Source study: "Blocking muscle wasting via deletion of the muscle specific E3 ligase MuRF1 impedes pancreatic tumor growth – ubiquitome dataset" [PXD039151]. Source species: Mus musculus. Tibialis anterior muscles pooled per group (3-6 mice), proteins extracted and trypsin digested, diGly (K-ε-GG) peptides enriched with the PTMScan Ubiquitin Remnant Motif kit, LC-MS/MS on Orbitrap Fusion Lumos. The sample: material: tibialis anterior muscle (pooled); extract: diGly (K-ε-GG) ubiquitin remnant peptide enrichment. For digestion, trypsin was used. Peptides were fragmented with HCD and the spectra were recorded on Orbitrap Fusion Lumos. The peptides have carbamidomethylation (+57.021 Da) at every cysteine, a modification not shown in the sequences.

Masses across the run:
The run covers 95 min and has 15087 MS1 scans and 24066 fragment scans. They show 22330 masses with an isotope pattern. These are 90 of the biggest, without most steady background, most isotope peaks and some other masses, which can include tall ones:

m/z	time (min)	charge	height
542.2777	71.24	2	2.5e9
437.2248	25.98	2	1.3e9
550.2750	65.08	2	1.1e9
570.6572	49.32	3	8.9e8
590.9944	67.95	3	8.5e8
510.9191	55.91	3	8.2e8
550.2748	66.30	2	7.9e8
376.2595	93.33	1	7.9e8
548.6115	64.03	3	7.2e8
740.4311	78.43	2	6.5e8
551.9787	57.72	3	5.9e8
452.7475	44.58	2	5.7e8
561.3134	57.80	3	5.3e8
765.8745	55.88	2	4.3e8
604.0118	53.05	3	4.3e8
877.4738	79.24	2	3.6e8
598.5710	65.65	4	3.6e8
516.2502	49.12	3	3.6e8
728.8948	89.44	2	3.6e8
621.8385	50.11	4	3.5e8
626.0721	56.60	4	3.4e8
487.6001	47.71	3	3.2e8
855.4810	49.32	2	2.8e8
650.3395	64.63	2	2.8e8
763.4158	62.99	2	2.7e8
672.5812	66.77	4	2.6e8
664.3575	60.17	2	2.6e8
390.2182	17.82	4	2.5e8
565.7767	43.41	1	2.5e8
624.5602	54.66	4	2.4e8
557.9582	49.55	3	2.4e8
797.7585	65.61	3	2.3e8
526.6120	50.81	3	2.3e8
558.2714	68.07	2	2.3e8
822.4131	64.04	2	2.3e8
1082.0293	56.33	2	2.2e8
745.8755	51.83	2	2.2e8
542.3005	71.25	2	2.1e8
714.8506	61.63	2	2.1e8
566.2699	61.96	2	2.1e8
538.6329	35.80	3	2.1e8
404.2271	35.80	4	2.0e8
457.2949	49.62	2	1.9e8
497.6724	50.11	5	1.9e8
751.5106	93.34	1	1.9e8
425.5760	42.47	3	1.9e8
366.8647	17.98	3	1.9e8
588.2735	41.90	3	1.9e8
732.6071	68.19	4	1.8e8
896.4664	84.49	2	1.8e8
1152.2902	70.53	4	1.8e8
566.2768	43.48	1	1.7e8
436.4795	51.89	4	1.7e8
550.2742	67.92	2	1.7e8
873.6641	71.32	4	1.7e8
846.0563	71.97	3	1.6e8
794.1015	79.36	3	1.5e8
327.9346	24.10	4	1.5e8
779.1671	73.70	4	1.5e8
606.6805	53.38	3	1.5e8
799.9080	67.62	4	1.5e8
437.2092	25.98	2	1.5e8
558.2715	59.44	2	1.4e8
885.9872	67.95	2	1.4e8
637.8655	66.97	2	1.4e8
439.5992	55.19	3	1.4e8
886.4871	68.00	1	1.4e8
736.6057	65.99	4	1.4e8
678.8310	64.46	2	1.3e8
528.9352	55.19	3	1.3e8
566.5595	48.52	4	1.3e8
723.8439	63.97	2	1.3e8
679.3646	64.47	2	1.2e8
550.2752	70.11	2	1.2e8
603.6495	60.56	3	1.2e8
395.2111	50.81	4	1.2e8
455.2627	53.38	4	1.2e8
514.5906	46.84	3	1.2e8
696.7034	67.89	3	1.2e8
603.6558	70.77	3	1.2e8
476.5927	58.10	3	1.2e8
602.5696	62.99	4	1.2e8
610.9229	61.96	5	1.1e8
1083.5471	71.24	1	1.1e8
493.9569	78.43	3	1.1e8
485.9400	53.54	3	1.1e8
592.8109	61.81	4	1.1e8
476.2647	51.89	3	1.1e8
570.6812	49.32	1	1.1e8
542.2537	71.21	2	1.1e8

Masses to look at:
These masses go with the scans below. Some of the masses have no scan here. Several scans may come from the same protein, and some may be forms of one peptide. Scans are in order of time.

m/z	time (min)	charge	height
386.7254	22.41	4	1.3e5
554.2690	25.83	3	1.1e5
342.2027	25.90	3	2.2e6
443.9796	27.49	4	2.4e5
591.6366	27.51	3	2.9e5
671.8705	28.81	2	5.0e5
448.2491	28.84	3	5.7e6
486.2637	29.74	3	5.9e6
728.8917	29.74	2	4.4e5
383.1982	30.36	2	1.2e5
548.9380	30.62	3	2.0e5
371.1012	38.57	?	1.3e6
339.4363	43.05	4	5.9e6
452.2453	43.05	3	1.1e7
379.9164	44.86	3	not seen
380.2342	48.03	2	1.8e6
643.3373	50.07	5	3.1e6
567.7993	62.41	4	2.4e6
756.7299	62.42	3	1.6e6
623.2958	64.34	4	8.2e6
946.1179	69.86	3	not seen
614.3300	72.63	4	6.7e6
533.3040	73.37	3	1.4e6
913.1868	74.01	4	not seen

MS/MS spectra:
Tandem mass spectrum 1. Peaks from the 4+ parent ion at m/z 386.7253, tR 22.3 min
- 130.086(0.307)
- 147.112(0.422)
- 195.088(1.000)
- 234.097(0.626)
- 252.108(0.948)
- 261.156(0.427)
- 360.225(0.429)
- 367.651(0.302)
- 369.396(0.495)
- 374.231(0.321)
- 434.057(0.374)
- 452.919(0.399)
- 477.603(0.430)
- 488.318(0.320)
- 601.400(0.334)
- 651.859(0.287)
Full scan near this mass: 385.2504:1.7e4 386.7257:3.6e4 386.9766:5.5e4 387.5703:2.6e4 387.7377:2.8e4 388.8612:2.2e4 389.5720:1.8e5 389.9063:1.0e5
Possible sequences:
- IKENSEK[GG]IKVNK (prob. 0.70)
- IK[GG]ENSEKIKVNK (prob. 0.25)
Peaks accounted for (best match): 477.603 y11 3+, 360.225 y3, 261.156 y2, 147.112 y1, 601.400 y5, 488.318 y4, 130.086 y1-NH3, 651.859 y10 2+

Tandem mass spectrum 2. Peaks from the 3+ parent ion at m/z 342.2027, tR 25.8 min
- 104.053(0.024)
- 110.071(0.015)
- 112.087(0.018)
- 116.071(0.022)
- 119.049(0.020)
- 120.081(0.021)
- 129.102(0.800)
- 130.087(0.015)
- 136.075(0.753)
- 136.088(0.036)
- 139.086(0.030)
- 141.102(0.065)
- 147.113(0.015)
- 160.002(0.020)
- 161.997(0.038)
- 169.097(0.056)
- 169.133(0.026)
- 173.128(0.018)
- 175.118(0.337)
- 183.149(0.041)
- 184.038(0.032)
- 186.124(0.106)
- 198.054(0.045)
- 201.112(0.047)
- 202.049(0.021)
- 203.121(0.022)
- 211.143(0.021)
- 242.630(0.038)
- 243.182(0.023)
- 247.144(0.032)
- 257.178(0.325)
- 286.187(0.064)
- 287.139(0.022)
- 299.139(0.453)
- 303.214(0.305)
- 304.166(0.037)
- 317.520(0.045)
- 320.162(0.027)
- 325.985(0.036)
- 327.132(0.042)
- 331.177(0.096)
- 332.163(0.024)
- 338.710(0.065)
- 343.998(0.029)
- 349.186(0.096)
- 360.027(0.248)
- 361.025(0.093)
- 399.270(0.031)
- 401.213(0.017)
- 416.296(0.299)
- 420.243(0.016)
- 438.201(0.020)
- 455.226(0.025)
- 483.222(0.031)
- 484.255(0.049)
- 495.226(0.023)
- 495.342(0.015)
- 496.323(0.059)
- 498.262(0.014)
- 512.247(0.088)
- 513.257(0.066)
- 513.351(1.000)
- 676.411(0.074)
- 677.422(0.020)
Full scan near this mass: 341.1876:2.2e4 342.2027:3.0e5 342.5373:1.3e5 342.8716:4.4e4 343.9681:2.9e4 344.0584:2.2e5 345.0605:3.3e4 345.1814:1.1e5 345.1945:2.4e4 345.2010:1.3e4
Possible sequences: none found

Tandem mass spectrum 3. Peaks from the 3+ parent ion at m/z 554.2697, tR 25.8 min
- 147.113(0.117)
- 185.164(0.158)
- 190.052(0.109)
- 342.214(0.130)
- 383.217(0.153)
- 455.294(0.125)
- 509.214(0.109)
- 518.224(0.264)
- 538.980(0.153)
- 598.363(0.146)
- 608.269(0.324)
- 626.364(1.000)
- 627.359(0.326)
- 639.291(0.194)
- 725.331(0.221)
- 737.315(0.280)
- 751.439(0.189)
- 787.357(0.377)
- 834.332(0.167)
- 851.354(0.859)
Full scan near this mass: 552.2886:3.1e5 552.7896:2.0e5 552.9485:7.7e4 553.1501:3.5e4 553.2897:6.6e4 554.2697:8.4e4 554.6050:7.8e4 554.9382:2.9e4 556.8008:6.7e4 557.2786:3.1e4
Possible sequences:
- K[GG]VLGNPSNEEM[Oxidation]NAK (prob. 0.99)
Peaks accounted for: 626.364 b5, 851.354 y7, 787.357 y7-CH4SO, 608.269 y5, 737.315 y6, 518.224 y9 2+, 834.332 y7-NH3, 598.363 a5, 342.214 b2, 455.294 b3, 147.113 y1, 509.214 y9-H2O 2+

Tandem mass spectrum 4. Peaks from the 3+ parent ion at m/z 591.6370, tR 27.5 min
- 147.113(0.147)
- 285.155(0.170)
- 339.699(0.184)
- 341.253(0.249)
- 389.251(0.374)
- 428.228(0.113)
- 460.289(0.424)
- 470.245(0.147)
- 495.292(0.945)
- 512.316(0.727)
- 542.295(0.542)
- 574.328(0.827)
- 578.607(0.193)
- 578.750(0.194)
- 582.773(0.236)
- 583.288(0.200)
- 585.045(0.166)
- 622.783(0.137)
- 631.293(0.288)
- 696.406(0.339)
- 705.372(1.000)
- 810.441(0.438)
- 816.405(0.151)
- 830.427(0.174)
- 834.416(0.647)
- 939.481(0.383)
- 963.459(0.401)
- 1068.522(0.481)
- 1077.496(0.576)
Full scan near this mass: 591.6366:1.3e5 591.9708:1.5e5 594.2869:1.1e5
Possible sequences:
- KVLGNPSNEEMNAK[GG]K (prob. 0.98)
Peaks accounted for: 705.372 y5, 495.292 b5-NH3, 574.328 y4, 512.316 b5, 834.416 y6, 1077.496 y8, 1068.522 b10, 810.441 b8, 460.289 y3, 963.459 y7, 939.481 b9, 389.251 y2, 696.406 b7, 631.293 y10 2+, 341.253 b3, 582.773 y9 2+, 339.699 b7-H2O 2+, 285.155 int(LGN), 816.405 y6-H2O, 470.245 b9 2+, 147.113 y1, 622.783 y10-NH3 2+

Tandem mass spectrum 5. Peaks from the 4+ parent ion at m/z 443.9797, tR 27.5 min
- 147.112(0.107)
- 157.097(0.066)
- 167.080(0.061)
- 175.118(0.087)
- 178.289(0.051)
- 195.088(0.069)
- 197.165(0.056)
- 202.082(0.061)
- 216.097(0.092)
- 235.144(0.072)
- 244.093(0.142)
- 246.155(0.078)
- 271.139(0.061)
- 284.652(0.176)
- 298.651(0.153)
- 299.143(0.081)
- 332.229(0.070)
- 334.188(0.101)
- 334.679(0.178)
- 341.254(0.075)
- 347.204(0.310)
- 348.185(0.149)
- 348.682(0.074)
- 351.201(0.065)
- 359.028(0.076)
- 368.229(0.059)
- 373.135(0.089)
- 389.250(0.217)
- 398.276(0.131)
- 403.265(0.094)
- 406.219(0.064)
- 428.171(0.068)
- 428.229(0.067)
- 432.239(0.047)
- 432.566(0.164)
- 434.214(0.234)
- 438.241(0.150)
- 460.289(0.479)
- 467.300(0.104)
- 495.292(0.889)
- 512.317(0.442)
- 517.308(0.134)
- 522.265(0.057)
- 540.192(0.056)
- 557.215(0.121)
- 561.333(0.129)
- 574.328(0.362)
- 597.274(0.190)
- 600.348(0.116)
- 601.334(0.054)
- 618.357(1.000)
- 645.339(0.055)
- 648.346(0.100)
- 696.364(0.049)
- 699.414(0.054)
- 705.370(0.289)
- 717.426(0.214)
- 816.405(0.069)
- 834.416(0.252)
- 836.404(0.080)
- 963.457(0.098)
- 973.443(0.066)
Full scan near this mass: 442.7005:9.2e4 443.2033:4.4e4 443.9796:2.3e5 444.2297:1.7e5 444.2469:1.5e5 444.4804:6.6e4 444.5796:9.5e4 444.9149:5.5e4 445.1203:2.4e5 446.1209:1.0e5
The same neutral mass as scan 4, at another charge and at about the same time. The peaks in common include that scan's b5, y1, y2, y3, y4, y5, y6 and y7.
Possible sequences:
- KVLGNPSNEEMNAK[GG]K (prob. 0.98)
Peaks accounted for: 495.292 b5-NH3, 460.289 y3, 512.317 b5, 574.328 y4, 705.370 y5, 834.416 y6, 389.250 y2, 398.276 b4, 147.112 y1, 963.457 y7, 373.135 int(NEE), 341.254 b3, 816.405 y6-H2O

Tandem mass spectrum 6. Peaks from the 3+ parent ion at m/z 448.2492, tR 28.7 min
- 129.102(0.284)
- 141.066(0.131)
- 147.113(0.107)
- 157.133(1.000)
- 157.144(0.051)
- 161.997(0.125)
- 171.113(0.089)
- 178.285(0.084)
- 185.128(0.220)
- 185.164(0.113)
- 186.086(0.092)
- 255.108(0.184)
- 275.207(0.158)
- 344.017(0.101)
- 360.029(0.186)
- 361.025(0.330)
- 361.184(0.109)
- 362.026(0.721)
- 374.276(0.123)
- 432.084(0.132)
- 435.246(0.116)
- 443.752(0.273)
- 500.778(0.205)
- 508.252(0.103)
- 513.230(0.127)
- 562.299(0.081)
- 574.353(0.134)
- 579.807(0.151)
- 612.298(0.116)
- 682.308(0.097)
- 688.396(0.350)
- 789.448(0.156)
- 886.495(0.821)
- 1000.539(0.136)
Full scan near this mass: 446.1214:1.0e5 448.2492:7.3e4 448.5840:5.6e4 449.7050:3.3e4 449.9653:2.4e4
Possible sequences:
- ALGTNPTNAEVKK (prob. 0.99)
Peaks accounted for: 157.133 a2, 886.495 y8, 688.396 y6, 129.102 y1-H2O, 443.752 y8 2+, 185.128 b2, 500.778 y9 2+, 275.207 y2, 789.448 y7, 579.807 y11 2+, 1000.539 y9, 574.353 y5, 513.230 int(PTNAE), 374.276 y3, 612.298 int(PTNAEV), 147.113 y1, 186.086 int(NA), 171.113 int(LG)

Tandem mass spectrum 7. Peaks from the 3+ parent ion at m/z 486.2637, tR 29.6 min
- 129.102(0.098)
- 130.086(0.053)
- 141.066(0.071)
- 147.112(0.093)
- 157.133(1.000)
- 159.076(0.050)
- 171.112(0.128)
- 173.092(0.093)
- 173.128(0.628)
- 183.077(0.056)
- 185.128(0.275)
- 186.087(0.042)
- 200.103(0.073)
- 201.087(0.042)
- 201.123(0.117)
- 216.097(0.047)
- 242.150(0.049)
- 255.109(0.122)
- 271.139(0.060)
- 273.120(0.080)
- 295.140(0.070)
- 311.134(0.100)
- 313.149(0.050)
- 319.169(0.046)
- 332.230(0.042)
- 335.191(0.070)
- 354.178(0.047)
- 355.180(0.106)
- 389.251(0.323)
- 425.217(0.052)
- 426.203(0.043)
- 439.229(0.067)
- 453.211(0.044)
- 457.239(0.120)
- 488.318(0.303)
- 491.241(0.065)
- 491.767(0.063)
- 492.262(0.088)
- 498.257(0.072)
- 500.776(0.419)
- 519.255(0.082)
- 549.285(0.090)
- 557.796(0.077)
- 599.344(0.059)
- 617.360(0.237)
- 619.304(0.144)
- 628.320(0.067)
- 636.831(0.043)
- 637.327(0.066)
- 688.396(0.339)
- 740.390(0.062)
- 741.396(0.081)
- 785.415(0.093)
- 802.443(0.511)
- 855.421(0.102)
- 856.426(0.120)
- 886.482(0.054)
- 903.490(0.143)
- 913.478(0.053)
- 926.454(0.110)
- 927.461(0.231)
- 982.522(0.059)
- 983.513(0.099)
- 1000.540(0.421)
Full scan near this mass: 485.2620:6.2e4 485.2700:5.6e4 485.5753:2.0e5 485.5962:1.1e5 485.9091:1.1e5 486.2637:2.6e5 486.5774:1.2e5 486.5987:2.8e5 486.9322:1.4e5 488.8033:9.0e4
Relative to scan 6, the neutral mass is about 114.04 Da heavier. The peaks in common include scan 6's b2 and y1. Shifted by that mass: scan 6's y2 to 389.251, y3 to 488.318, y5 to 688.396, y6 to 802.443, y7 to 903.490.
Possible sequences:
- ALGTNPTNAEVK[GG]K (prob. 0.99)
Peaks accounted for: 157.133 a2, 802.443 y6, 1000.540 y8, 500.776 y8 2+, 688.396 y5, 389.251 y2, 488.318 y3, 185.128 b2, 617.360 y4, 903.490 y7, 171.112 int(LG), 255.109 int(GTN-H2O), 457.239 b5, 983.513 y8-NH3, 129.102 y1-H2O, 785.415 y6-NH3, 173.092 int(AE-CO), 147.112 y1, 549.285 y9-NH3 2+, 492.262 y8-NH3 2+, 273.120 int(GTN), 557.796 y9 2+, 141.066 int(GT-H2O), 295.140 int(TNP-H2O), 628.320 y11-NH3 2+, 439.229 b5-H2O, 637.327 b7-H2O, 491.767 y8-H2O 2+, 982.522 y8-H2O, 599.344 y4-H2O, 183.077 int(AE-H2O), 130.086 y1-NH3, 159.076 int(GT), 313.149 int(TNP), 242.150 b3, 216.097 int(TN), 636.831 y11 2+, 201.087 int(AE), 186.087 int(NA)

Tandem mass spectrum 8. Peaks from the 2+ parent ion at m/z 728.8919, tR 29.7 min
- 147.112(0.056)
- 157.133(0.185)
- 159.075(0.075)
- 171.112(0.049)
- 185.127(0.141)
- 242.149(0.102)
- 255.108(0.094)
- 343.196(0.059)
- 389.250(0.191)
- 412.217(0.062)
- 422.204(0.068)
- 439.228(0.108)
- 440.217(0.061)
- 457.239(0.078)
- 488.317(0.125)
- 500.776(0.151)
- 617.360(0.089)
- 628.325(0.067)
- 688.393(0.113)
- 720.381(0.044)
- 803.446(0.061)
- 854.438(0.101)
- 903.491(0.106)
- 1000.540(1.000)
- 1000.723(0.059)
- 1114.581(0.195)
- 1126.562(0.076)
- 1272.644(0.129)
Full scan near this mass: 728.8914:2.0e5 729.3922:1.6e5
Same neutral mass as scan 7, at another charge and at about the same time. The peaks in common include that scan's y1, y2, y3, y4, y5, y7, y8 and y8 2+.
Possible sequences:
- ALGTNPTNAEVK[GG]K (prob. 0.99)
Peaks accounted for: 1000.540 y8, 1114.581 y9, 389.250 y2, 157.133 a2, 500.776 y8 2+, 185.127 b2, 1272.644 y11, 488.317 y3, 688.393 y5, 439.228 b5-H2O, 903.491 y7, 242.149 b3, 617.360 y4, 457.239 b5, 159.075 int(GT), 440.217 b5-NH3, 343.196 b4, 147.112 y1, 171.112 int(LG), 720.381 parent-NH3 2+

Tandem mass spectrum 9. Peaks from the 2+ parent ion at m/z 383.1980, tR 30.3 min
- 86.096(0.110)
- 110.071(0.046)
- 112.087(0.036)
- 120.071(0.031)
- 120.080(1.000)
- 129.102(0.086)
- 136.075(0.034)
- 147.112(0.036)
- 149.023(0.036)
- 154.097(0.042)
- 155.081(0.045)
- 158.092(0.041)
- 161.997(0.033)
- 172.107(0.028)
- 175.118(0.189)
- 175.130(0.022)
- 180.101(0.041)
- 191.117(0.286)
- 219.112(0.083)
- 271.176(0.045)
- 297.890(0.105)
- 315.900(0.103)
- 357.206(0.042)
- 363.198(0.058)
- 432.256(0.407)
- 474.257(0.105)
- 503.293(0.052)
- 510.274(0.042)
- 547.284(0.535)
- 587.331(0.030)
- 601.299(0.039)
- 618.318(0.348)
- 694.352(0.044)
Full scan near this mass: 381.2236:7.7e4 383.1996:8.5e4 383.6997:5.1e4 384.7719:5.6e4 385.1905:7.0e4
Possible sequences:
- FADGSIR (prob. 0.75)
Peaks accounted for: 120.080 imm. F, 547.284 y5, 432.256 y4, 618.318 y6, 191.117 a2, 175.118 y1, 86.096 imm. L/I, 219.112 b2, 271.176 y2-NH3, 158.092 y1-NH3, 601.299 y6-NH3, 112.087 imm. R-NH3

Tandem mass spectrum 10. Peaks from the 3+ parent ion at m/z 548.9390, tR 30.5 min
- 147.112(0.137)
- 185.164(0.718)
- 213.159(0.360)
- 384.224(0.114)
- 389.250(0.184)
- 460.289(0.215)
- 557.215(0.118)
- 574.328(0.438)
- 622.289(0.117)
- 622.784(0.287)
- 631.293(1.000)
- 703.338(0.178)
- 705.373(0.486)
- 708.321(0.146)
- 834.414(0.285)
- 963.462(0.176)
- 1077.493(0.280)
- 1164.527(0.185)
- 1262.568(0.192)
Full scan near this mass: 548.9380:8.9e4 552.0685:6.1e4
Against scan 4, the neutral mass is about 128.09 Da lighter. Shared peaks include that scan's y2, y3, y4, y5, y6, y7, y8 and y10 2+. Shifted by that mass: scan 4's b3 to 213.159 (b2 here), b5 to 384.224 (b4 here).
Possible sequences:
- VLGNPSNEEMNAK[GG]K (prob. 0.99)
Peaks accounted for: 631.293 y10 2+, 185.164 a2, 705.373 y5, 574.328 y4, 213.159 b2, 622.784 y10-NH3 2+, 834.414 y6, 1077.493 y8, 460.289 y3, 1164.527 y9, 389.250 y2, 963.462 y7, 708.321 y12-NH3 2+, 147.112 y1, 557.215 int(PSNEE), 622.289 y10-H2O 2+, 384.224 b4

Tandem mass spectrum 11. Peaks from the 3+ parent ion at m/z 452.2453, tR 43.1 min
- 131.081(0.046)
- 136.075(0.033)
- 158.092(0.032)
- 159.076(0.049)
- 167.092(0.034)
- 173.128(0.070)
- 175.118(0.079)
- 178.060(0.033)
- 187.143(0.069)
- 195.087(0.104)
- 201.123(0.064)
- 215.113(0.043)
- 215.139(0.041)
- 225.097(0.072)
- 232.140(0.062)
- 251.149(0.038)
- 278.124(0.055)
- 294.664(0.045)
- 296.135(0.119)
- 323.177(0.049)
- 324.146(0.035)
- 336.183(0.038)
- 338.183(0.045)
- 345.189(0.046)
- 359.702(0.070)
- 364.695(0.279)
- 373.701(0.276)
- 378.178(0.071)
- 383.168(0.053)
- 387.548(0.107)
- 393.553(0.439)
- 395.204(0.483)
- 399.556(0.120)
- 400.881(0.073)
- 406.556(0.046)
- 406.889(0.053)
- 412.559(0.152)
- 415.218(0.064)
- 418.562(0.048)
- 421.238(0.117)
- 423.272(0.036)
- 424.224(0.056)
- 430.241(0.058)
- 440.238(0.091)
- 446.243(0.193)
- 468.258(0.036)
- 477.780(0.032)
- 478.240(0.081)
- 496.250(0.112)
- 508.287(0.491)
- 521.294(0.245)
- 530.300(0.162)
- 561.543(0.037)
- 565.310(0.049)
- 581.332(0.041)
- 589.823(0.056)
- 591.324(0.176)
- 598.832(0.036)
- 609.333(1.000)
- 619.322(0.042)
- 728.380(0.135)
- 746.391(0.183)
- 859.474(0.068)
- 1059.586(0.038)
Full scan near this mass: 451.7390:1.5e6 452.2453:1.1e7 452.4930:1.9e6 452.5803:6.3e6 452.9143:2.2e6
Possible sequences:
- TGHSLLHTLYGR (prob. 0.99)
Peaks accounted for: 609.333 b6, 508.287 y4, 395.204 y3, 364.695 b7-H2O 2+, 373.701 b7 2+, 521.294 y9-H2O 2+, 446.243 parent-H2O 3+, 746.391 b7, 591.324 b6-H2O, 530.300 y9 2+, 728.380 b7-H2O, 399.556 y10 3+, 296.135 b3, 421.238 y7-H2O 2+, 496.250 b5, 195.087 int(GH), 478.240 b5-H2O, 175.118 y1, 225.097 int(HS), 378.178 y3-NH3, 173.128 int(SL-CO), 187.143 int(TL-CO), 859.474 y7, 415.218 b8-H2O 2+, 201.123 int(SL), 232.140 y2, 430.241 y7 2+, 589.823 y10-H2O 2+, 424.224 b8 2+, 278.124 b3-H2O, 383.168 b4, 159.076 b2, 418.562 y11 3+, 131.081 a2, 338.183 int(HSL), 215.113 y2-NH3, 215.139 int(TL), 1059.586 y9, 251.149 int(LH), 468.258 a5, 598.832 y10 2+, 167.092 int(GH-CO), 136.075 imm. Y, 477.780 y8-H2O 2+, 158.092 y1-NH3

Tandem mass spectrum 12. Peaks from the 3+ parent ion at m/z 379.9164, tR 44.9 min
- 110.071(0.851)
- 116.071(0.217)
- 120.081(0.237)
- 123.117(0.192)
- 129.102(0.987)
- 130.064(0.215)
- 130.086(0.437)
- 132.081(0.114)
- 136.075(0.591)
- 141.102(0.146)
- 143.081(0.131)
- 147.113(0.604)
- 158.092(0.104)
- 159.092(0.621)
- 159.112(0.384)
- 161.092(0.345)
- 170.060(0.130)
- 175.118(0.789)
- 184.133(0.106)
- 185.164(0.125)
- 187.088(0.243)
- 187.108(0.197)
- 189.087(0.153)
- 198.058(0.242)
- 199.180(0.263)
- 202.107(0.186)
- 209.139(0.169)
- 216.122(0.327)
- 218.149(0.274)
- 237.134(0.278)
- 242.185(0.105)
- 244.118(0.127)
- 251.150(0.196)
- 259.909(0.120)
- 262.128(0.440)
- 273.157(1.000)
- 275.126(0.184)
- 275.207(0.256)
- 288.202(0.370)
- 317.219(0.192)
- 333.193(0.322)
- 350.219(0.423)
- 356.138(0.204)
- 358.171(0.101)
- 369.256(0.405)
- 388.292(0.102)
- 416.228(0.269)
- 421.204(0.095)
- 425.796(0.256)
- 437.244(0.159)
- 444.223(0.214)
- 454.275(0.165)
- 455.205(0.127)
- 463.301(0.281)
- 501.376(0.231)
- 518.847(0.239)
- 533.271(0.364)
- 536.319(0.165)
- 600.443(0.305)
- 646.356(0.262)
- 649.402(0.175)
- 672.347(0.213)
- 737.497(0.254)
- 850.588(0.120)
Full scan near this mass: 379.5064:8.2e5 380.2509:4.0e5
Possible sequences:
- TSVLHVLIKK (prob. 0.99)
Peaks accounted for: 129.102 y1-H2O, 110.071 imm. H, 147.113 y1, 130.086 y1-NH3, 350.219 int(VLH), 369.256 y6 2+, 161.092 a2, 600.443 y5, 463.301 int(LHVL), 275.207 y2, 425.796 y7 2+, 737.497 y6, 518.847 y9 2+, 501.376 y4, 189.087 b2, 850.588 y7, 388.292 y3

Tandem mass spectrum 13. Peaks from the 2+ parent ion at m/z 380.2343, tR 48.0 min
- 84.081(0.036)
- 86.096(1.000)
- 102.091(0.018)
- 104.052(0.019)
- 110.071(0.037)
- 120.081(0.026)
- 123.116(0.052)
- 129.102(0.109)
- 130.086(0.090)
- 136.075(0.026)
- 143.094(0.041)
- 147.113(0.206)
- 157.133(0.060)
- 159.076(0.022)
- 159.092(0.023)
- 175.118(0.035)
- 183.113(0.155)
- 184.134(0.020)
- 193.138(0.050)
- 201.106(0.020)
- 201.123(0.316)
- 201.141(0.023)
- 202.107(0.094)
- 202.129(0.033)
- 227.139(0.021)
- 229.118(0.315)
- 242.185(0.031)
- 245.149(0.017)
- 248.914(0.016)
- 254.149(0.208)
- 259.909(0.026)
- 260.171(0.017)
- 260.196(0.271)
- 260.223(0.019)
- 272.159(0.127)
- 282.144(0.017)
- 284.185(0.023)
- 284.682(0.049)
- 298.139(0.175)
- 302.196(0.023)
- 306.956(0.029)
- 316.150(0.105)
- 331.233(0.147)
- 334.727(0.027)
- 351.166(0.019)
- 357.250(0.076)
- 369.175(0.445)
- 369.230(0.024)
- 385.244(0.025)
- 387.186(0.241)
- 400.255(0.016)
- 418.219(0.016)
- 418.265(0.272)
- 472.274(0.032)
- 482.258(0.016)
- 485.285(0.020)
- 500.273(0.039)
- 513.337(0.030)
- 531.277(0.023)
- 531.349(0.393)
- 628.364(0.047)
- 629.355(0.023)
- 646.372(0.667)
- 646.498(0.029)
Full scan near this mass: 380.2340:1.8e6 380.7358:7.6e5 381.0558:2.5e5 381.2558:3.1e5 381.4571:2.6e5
Possible sequences:
- IDLSAIK (prob. 0.95)
Peaks accounted for: 86.096 imm. L/I, 646.372 y6, 531.349 y5, 201.123 a2, 229.118 b2, 418.265 y4, 260.196 y2, 387.186 int(DLSA), 254.149 int(LSA-H2O), 147.113 y1, 298.139 int(DLS-H2O), 331.233 y3, 272.159 int(LSA), 129.102 y1-H2O, 316.150 int(DLS), 130.086 y1-NH3, 628.364 y6-H2O, 500.273 b5, 84.081 imm. K-NH3, 472.274 a5, 242.185 y2-H2O, 513.337 y5-H2O, 385.244 int(LSAI), 629.355 y6-NH3, 159.076 int(SA), 482.258 b5-H2O, 400.255 y4-H2O

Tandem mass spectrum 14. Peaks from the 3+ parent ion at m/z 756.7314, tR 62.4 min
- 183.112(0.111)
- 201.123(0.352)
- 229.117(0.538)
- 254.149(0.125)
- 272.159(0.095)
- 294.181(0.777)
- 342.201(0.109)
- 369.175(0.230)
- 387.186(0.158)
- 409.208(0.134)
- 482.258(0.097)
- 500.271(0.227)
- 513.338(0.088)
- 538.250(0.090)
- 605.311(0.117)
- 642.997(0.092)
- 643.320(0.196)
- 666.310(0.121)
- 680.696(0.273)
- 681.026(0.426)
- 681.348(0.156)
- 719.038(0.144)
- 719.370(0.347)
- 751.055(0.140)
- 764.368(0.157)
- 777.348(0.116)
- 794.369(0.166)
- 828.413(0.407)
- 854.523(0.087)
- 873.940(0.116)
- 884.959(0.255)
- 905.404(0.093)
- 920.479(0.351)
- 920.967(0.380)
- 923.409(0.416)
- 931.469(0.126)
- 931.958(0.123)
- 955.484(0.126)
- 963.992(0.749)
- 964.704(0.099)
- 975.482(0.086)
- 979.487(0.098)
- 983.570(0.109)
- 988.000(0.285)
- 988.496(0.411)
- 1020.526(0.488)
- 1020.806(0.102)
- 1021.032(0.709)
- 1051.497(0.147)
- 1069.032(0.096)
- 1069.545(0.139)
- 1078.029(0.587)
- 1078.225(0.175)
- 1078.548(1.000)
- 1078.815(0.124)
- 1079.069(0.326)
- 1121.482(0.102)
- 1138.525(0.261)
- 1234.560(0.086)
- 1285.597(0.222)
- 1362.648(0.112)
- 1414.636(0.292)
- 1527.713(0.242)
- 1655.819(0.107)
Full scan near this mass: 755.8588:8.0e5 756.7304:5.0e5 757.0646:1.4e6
Against scan 13, this peptide measures about 1508.72 Da heavier. Shared peaks include scan 13's b2 and b5. Moved by the same mass: scan 13's y1 to 1655.819 (y13 here).
Possible sequences:
- IDLSAIKIEFSKEQQEDFK (prob. 0.99)
Peaks accounted for: 294.181 y2, 963.992 y16 2+, 1021.032 y17 2+ 13C, 1078.029 y18 2+, 229.117 b2, 1020.526 y17 2+, 923.409 y7, 988.496 b17 2+ 13C, 828.413 y13 2+, 201.123 a2, 920.479 y15 2+, 1414.636 y11, 988.000 b17 2+, 1138.525 y9, 884.959 y14 2+, 1527.713 y12, 500.271 b5, 1285.597 y10, 794.369 y6, 387.186 int(DLSA), 764.368 y12 2+, 1051.497 y8, 751.055 parent-NH3 3+, 1069.545 y18-NH3 2+, 409.208 y3, 955.484 y16-NH3 2+, 254.149 int(LSA-H2O), 666.310 y5, 777.348 y6-NH3, 983.570 b9, 342.201 b3, 1655.819 y13, 979.487 b17-NH3 2+, 482.258 b5-H2O, 1069.032 y18-H2O 2+, 272.159 int(LSA), 905.404 y7-H2O, 642.997 y16 3+, 538.250 y4, 854.523 b8

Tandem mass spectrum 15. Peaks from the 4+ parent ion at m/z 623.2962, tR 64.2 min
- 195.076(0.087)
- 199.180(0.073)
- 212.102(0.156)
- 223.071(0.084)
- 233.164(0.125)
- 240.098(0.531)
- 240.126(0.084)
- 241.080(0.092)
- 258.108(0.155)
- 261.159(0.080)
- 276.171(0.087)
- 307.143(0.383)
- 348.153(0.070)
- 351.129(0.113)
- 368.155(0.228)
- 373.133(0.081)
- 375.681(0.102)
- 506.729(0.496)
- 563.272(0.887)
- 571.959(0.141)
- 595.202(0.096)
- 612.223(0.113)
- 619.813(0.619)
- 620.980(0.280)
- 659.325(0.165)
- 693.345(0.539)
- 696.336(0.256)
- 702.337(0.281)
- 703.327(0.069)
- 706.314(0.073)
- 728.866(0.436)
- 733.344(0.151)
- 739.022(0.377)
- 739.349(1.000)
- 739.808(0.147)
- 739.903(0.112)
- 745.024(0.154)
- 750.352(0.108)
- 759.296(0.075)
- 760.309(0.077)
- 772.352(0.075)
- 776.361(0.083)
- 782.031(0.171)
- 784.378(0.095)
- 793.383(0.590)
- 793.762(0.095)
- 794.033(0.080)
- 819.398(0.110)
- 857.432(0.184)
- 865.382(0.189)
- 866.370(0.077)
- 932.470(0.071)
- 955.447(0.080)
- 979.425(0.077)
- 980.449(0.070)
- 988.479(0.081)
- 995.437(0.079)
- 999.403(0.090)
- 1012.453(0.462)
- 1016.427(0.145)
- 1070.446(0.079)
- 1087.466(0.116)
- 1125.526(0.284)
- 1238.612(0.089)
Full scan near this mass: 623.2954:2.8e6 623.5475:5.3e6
Possible sequences:
- EQQEDFKEAFLLFDRTGECK (prob. 0.99)
Peaks accounted for: 563.272 y9 2+, 619.813 y10 2+, 793.383 y13 2+, 693.345 y11 2+, 240.098 b2-H2O, 506.729 y8 2+, 1012.453 y8, 728.866 y12 2+, 307.143 y2, 1125.526 y9, 702.337 y17 3+, 620.980 y15 3+, 368.155 b3-H2O, 865.382 y7, 857.432 y14 2+, 782.031 b19 3+, 659.325 y16 3+, 258.108 b2, 745.024 y18 3+, 1016.427 b8-H2O, 571.959 y14 3+, 233.164 int(FL-CO), 1087.466 b9-H2O, 612.223 b5-H2O, 750.352 y6, 375.681 y6 2+, 784.378 y13-H2O 2+, 241.080 b2-NH3, 1238.612 y10, 276.171 int(FK), 373.133 int(QED), 988.479 y16 2+, 261.159 int(FL), 759.296 b6-H2O, 348.153 int(EAF)

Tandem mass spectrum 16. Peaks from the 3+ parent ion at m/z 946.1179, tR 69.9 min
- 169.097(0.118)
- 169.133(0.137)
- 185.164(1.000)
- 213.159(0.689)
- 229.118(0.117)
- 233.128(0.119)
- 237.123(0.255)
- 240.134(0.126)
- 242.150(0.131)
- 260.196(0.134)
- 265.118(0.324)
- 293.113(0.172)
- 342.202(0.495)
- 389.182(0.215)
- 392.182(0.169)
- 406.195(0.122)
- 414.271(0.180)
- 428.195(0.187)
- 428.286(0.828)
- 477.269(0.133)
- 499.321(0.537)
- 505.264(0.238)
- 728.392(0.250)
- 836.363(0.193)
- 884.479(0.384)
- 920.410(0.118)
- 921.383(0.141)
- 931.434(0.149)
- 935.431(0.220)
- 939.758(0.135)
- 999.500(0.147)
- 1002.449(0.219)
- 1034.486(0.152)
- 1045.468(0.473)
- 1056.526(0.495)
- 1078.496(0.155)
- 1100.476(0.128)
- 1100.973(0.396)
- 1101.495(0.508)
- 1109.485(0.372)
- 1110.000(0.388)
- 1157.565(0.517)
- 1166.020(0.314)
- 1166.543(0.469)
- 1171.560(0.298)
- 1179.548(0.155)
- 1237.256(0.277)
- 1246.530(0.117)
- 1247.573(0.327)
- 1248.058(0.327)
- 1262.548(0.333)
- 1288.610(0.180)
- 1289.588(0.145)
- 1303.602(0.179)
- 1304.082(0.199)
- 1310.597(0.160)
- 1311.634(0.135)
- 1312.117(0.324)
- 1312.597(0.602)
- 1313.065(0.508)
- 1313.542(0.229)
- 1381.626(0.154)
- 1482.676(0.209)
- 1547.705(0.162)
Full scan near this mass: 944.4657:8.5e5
Possible sequences: unidentified

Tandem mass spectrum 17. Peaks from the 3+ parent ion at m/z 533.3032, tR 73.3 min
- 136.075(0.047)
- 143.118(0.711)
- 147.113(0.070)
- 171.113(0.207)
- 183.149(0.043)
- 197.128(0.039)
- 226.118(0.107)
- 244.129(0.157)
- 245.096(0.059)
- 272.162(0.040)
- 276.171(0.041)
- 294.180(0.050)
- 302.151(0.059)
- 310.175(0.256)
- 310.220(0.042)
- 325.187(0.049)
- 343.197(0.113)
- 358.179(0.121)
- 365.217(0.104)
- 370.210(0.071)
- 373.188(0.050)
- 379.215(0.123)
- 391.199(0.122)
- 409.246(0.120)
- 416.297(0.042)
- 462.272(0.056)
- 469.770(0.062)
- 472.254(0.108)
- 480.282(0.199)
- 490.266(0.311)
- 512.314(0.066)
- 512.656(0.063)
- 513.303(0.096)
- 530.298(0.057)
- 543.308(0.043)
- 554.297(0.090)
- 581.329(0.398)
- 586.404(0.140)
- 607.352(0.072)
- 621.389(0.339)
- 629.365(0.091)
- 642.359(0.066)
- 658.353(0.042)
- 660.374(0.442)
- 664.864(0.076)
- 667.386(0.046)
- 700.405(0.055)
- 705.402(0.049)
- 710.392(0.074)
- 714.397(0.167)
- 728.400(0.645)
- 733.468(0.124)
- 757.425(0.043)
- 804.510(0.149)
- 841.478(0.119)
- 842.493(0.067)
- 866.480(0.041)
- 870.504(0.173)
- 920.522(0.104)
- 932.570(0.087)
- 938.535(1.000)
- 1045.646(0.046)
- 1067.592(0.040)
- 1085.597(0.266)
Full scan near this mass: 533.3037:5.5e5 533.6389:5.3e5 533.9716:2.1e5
Possible sequences:
- GLVDKFPLFTAVYK (prob. 0.99)
Peaks accounted for: 938.535 y8, 143.118 a2, 728.400 y6, 660.374 b6, 581.329 y5, 490.266 int(VDKF), 1085.597 y9, 310.175 y2, 171.113 b2, 480.282 y4, 870.504 b8, 714.397 y12 2+, 244.129 int(DK), 379.215 b7 2+, 391.199 int(DKF), 409.246 y3, 841.478 y7, 343.197 int(VDK), 920.522 y8-H2O, 513.303 b5, 629.365 int(PLFTAV), 664.864 y11 2+, 710.392 y6-H2O, 607.352 y10 2+, 370.210 b7-H2O 2+, 147.113 y1, 642.359 b6-H2O, 469.770 y8 2+, 530.298 int(PLFTA), 462.272 y4-H2O, 705.402 y12-H2O 2+, 136.075 imm. Y, 757.425 b7, 543.308 y9 2+, 276.171 int(KF), 272.162 int(TAV), 1067.592 y9-H2O
Apparently also in the isolation window: M[Oxidation]PIPVIQAFGILKR, 3+, precursor 533.65. Ions: 245.096 b2, 358.179 b3, 416.297 y3, 554.297 b5, 586.404 y5, 667.386 b6, 733.468 y6, 804.510 y7, 866.480 b8, 932.570 y8, 1045.646 y9

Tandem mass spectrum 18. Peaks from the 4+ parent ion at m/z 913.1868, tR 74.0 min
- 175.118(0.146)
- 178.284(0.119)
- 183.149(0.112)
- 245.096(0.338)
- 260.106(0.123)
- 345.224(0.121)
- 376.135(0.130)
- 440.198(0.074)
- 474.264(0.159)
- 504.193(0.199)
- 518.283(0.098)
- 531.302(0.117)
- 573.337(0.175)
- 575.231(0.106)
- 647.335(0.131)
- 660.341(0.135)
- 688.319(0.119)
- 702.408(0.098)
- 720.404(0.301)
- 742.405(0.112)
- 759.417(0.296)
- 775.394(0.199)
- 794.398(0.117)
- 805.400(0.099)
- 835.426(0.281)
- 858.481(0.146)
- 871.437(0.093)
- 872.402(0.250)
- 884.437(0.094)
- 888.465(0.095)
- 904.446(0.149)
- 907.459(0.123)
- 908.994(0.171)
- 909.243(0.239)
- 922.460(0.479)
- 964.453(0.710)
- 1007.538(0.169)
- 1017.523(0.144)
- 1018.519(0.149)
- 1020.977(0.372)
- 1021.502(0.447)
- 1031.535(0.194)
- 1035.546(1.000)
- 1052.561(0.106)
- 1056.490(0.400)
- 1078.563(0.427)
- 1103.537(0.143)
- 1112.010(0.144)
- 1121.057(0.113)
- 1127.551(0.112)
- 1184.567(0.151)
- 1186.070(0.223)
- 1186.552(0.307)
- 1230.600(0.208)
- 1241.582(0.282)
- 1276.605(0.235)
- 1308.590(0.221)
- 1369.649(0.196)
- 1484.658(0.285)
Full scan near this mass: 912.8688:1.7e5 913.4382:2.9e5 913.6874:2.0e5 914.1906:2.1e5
Possible sequences:
- KIEFEQFLPM[Oxidation]MQAISNNKDQGGYEDFVEGLR (prob. 0.60)
- KIEFEQFLPMM[Oxidation]QAISNNKDQGGYEDFVEGLR (prob. 0.40)
Peaks accounted for (best match): 1035.546 b8, 964.453 y17 2+, 922.460 b7, 1056.490 y19 2+, 1020.977 y18 2+, 245.096 int(PM[Oxidation]), 720.404 y6, 1484.658 y13, 1241.582 y11, 835.426 y7, 872.402 y23 3+, 1186.070 y21 2+, 775.394 b6, 504.193 int(PM[Oxidation]MQ), 1369.649 y12, 573.337 y5, 474.264 y4, 1184.567 y10, 1018.519 b8-NH3, 904.446 b7-H2O, 175.118 y1, 1017.523 b8-H2O, 1112.010 y20-NH3 2+, 647.335 b5, 376.135 int(PM[Oxidation]M), 260.106 int(MQ), 345.224 y3, 688.319 int(PM[Oxidation]MQAI), 1127.551 y9, 575.231 int(PM[Oxidation]MQA), 805.400 b13 2+, 518.283 b8 2+

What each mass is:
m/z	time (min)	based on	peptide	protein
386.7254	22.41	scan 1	IKENSEK[GG]IKVNK (site uncertain)	Psmc3
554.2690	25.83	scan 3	K[GG]VLGNPSNEEM[Oxidation]NAK	Myl1
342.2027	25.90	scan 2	no label	-
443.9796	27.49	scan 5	KVLGNPSNEEMNAK[GG]K	Myl1
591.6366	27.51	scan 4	KVLGNPSNEEMNAK[GG]K	Myl1
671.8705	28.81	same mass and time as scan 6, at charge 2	ALGTNPTNAEVKK	Myl1
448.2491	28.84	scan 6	ALGTNPTNAEVKK	Myl1
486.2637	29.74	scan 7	ALGTNPTNAEVK[GG]K	Myl1
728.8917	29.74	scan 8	ALGTNPTNAEVK[GG]K	Myl1
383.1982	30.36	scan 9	FADGSIR (uncertain)	Sdha, if the peptide is right
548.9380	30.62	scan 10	VLGNPSNEEMNAK[GG]K	Myl1
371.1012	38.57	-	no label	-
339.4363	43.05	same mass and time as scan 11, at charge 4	TGHSLLHTLYGR	Sdha
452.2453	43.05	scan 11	TGHSLLHTLYGR	Sdha
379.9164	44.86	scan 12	TSVLHVLIKK	Pdpr
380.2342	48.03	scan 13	IDLSAIK	Myl1 (or a close relative)
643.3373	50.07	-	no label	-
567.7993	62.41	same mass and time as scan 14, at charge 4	IDLSAIKIEFSKEQQEDFK	Myl1
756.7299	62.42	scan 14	IDLSAIKIEFSKEQQEDFK	Myl1
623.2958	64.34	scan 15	EQQEDFKEAFLLFDRTGECK	Myl1
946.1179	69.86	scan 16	no label	-
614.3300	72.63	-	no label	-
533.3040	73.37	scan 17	GLVDKFPLFTAVYK	Gpd1
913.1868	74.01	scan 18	KIEFEQFLPM[Oxidation]MQAISNNKDQGGYEDFVEGLR (site uncertain)	Myl1

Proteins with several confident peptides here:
- Scans 3, 4, 5, 6, 7, 8, 10, 13, 14, 15 and 18: 8 peptides of Myosin light chain 1/3, skeletal muscle isoform (Myl1, P05977). These scans cover residues 32-63 and 75-131 of its 188 residues. 1 of the peptides could also come from a close relative.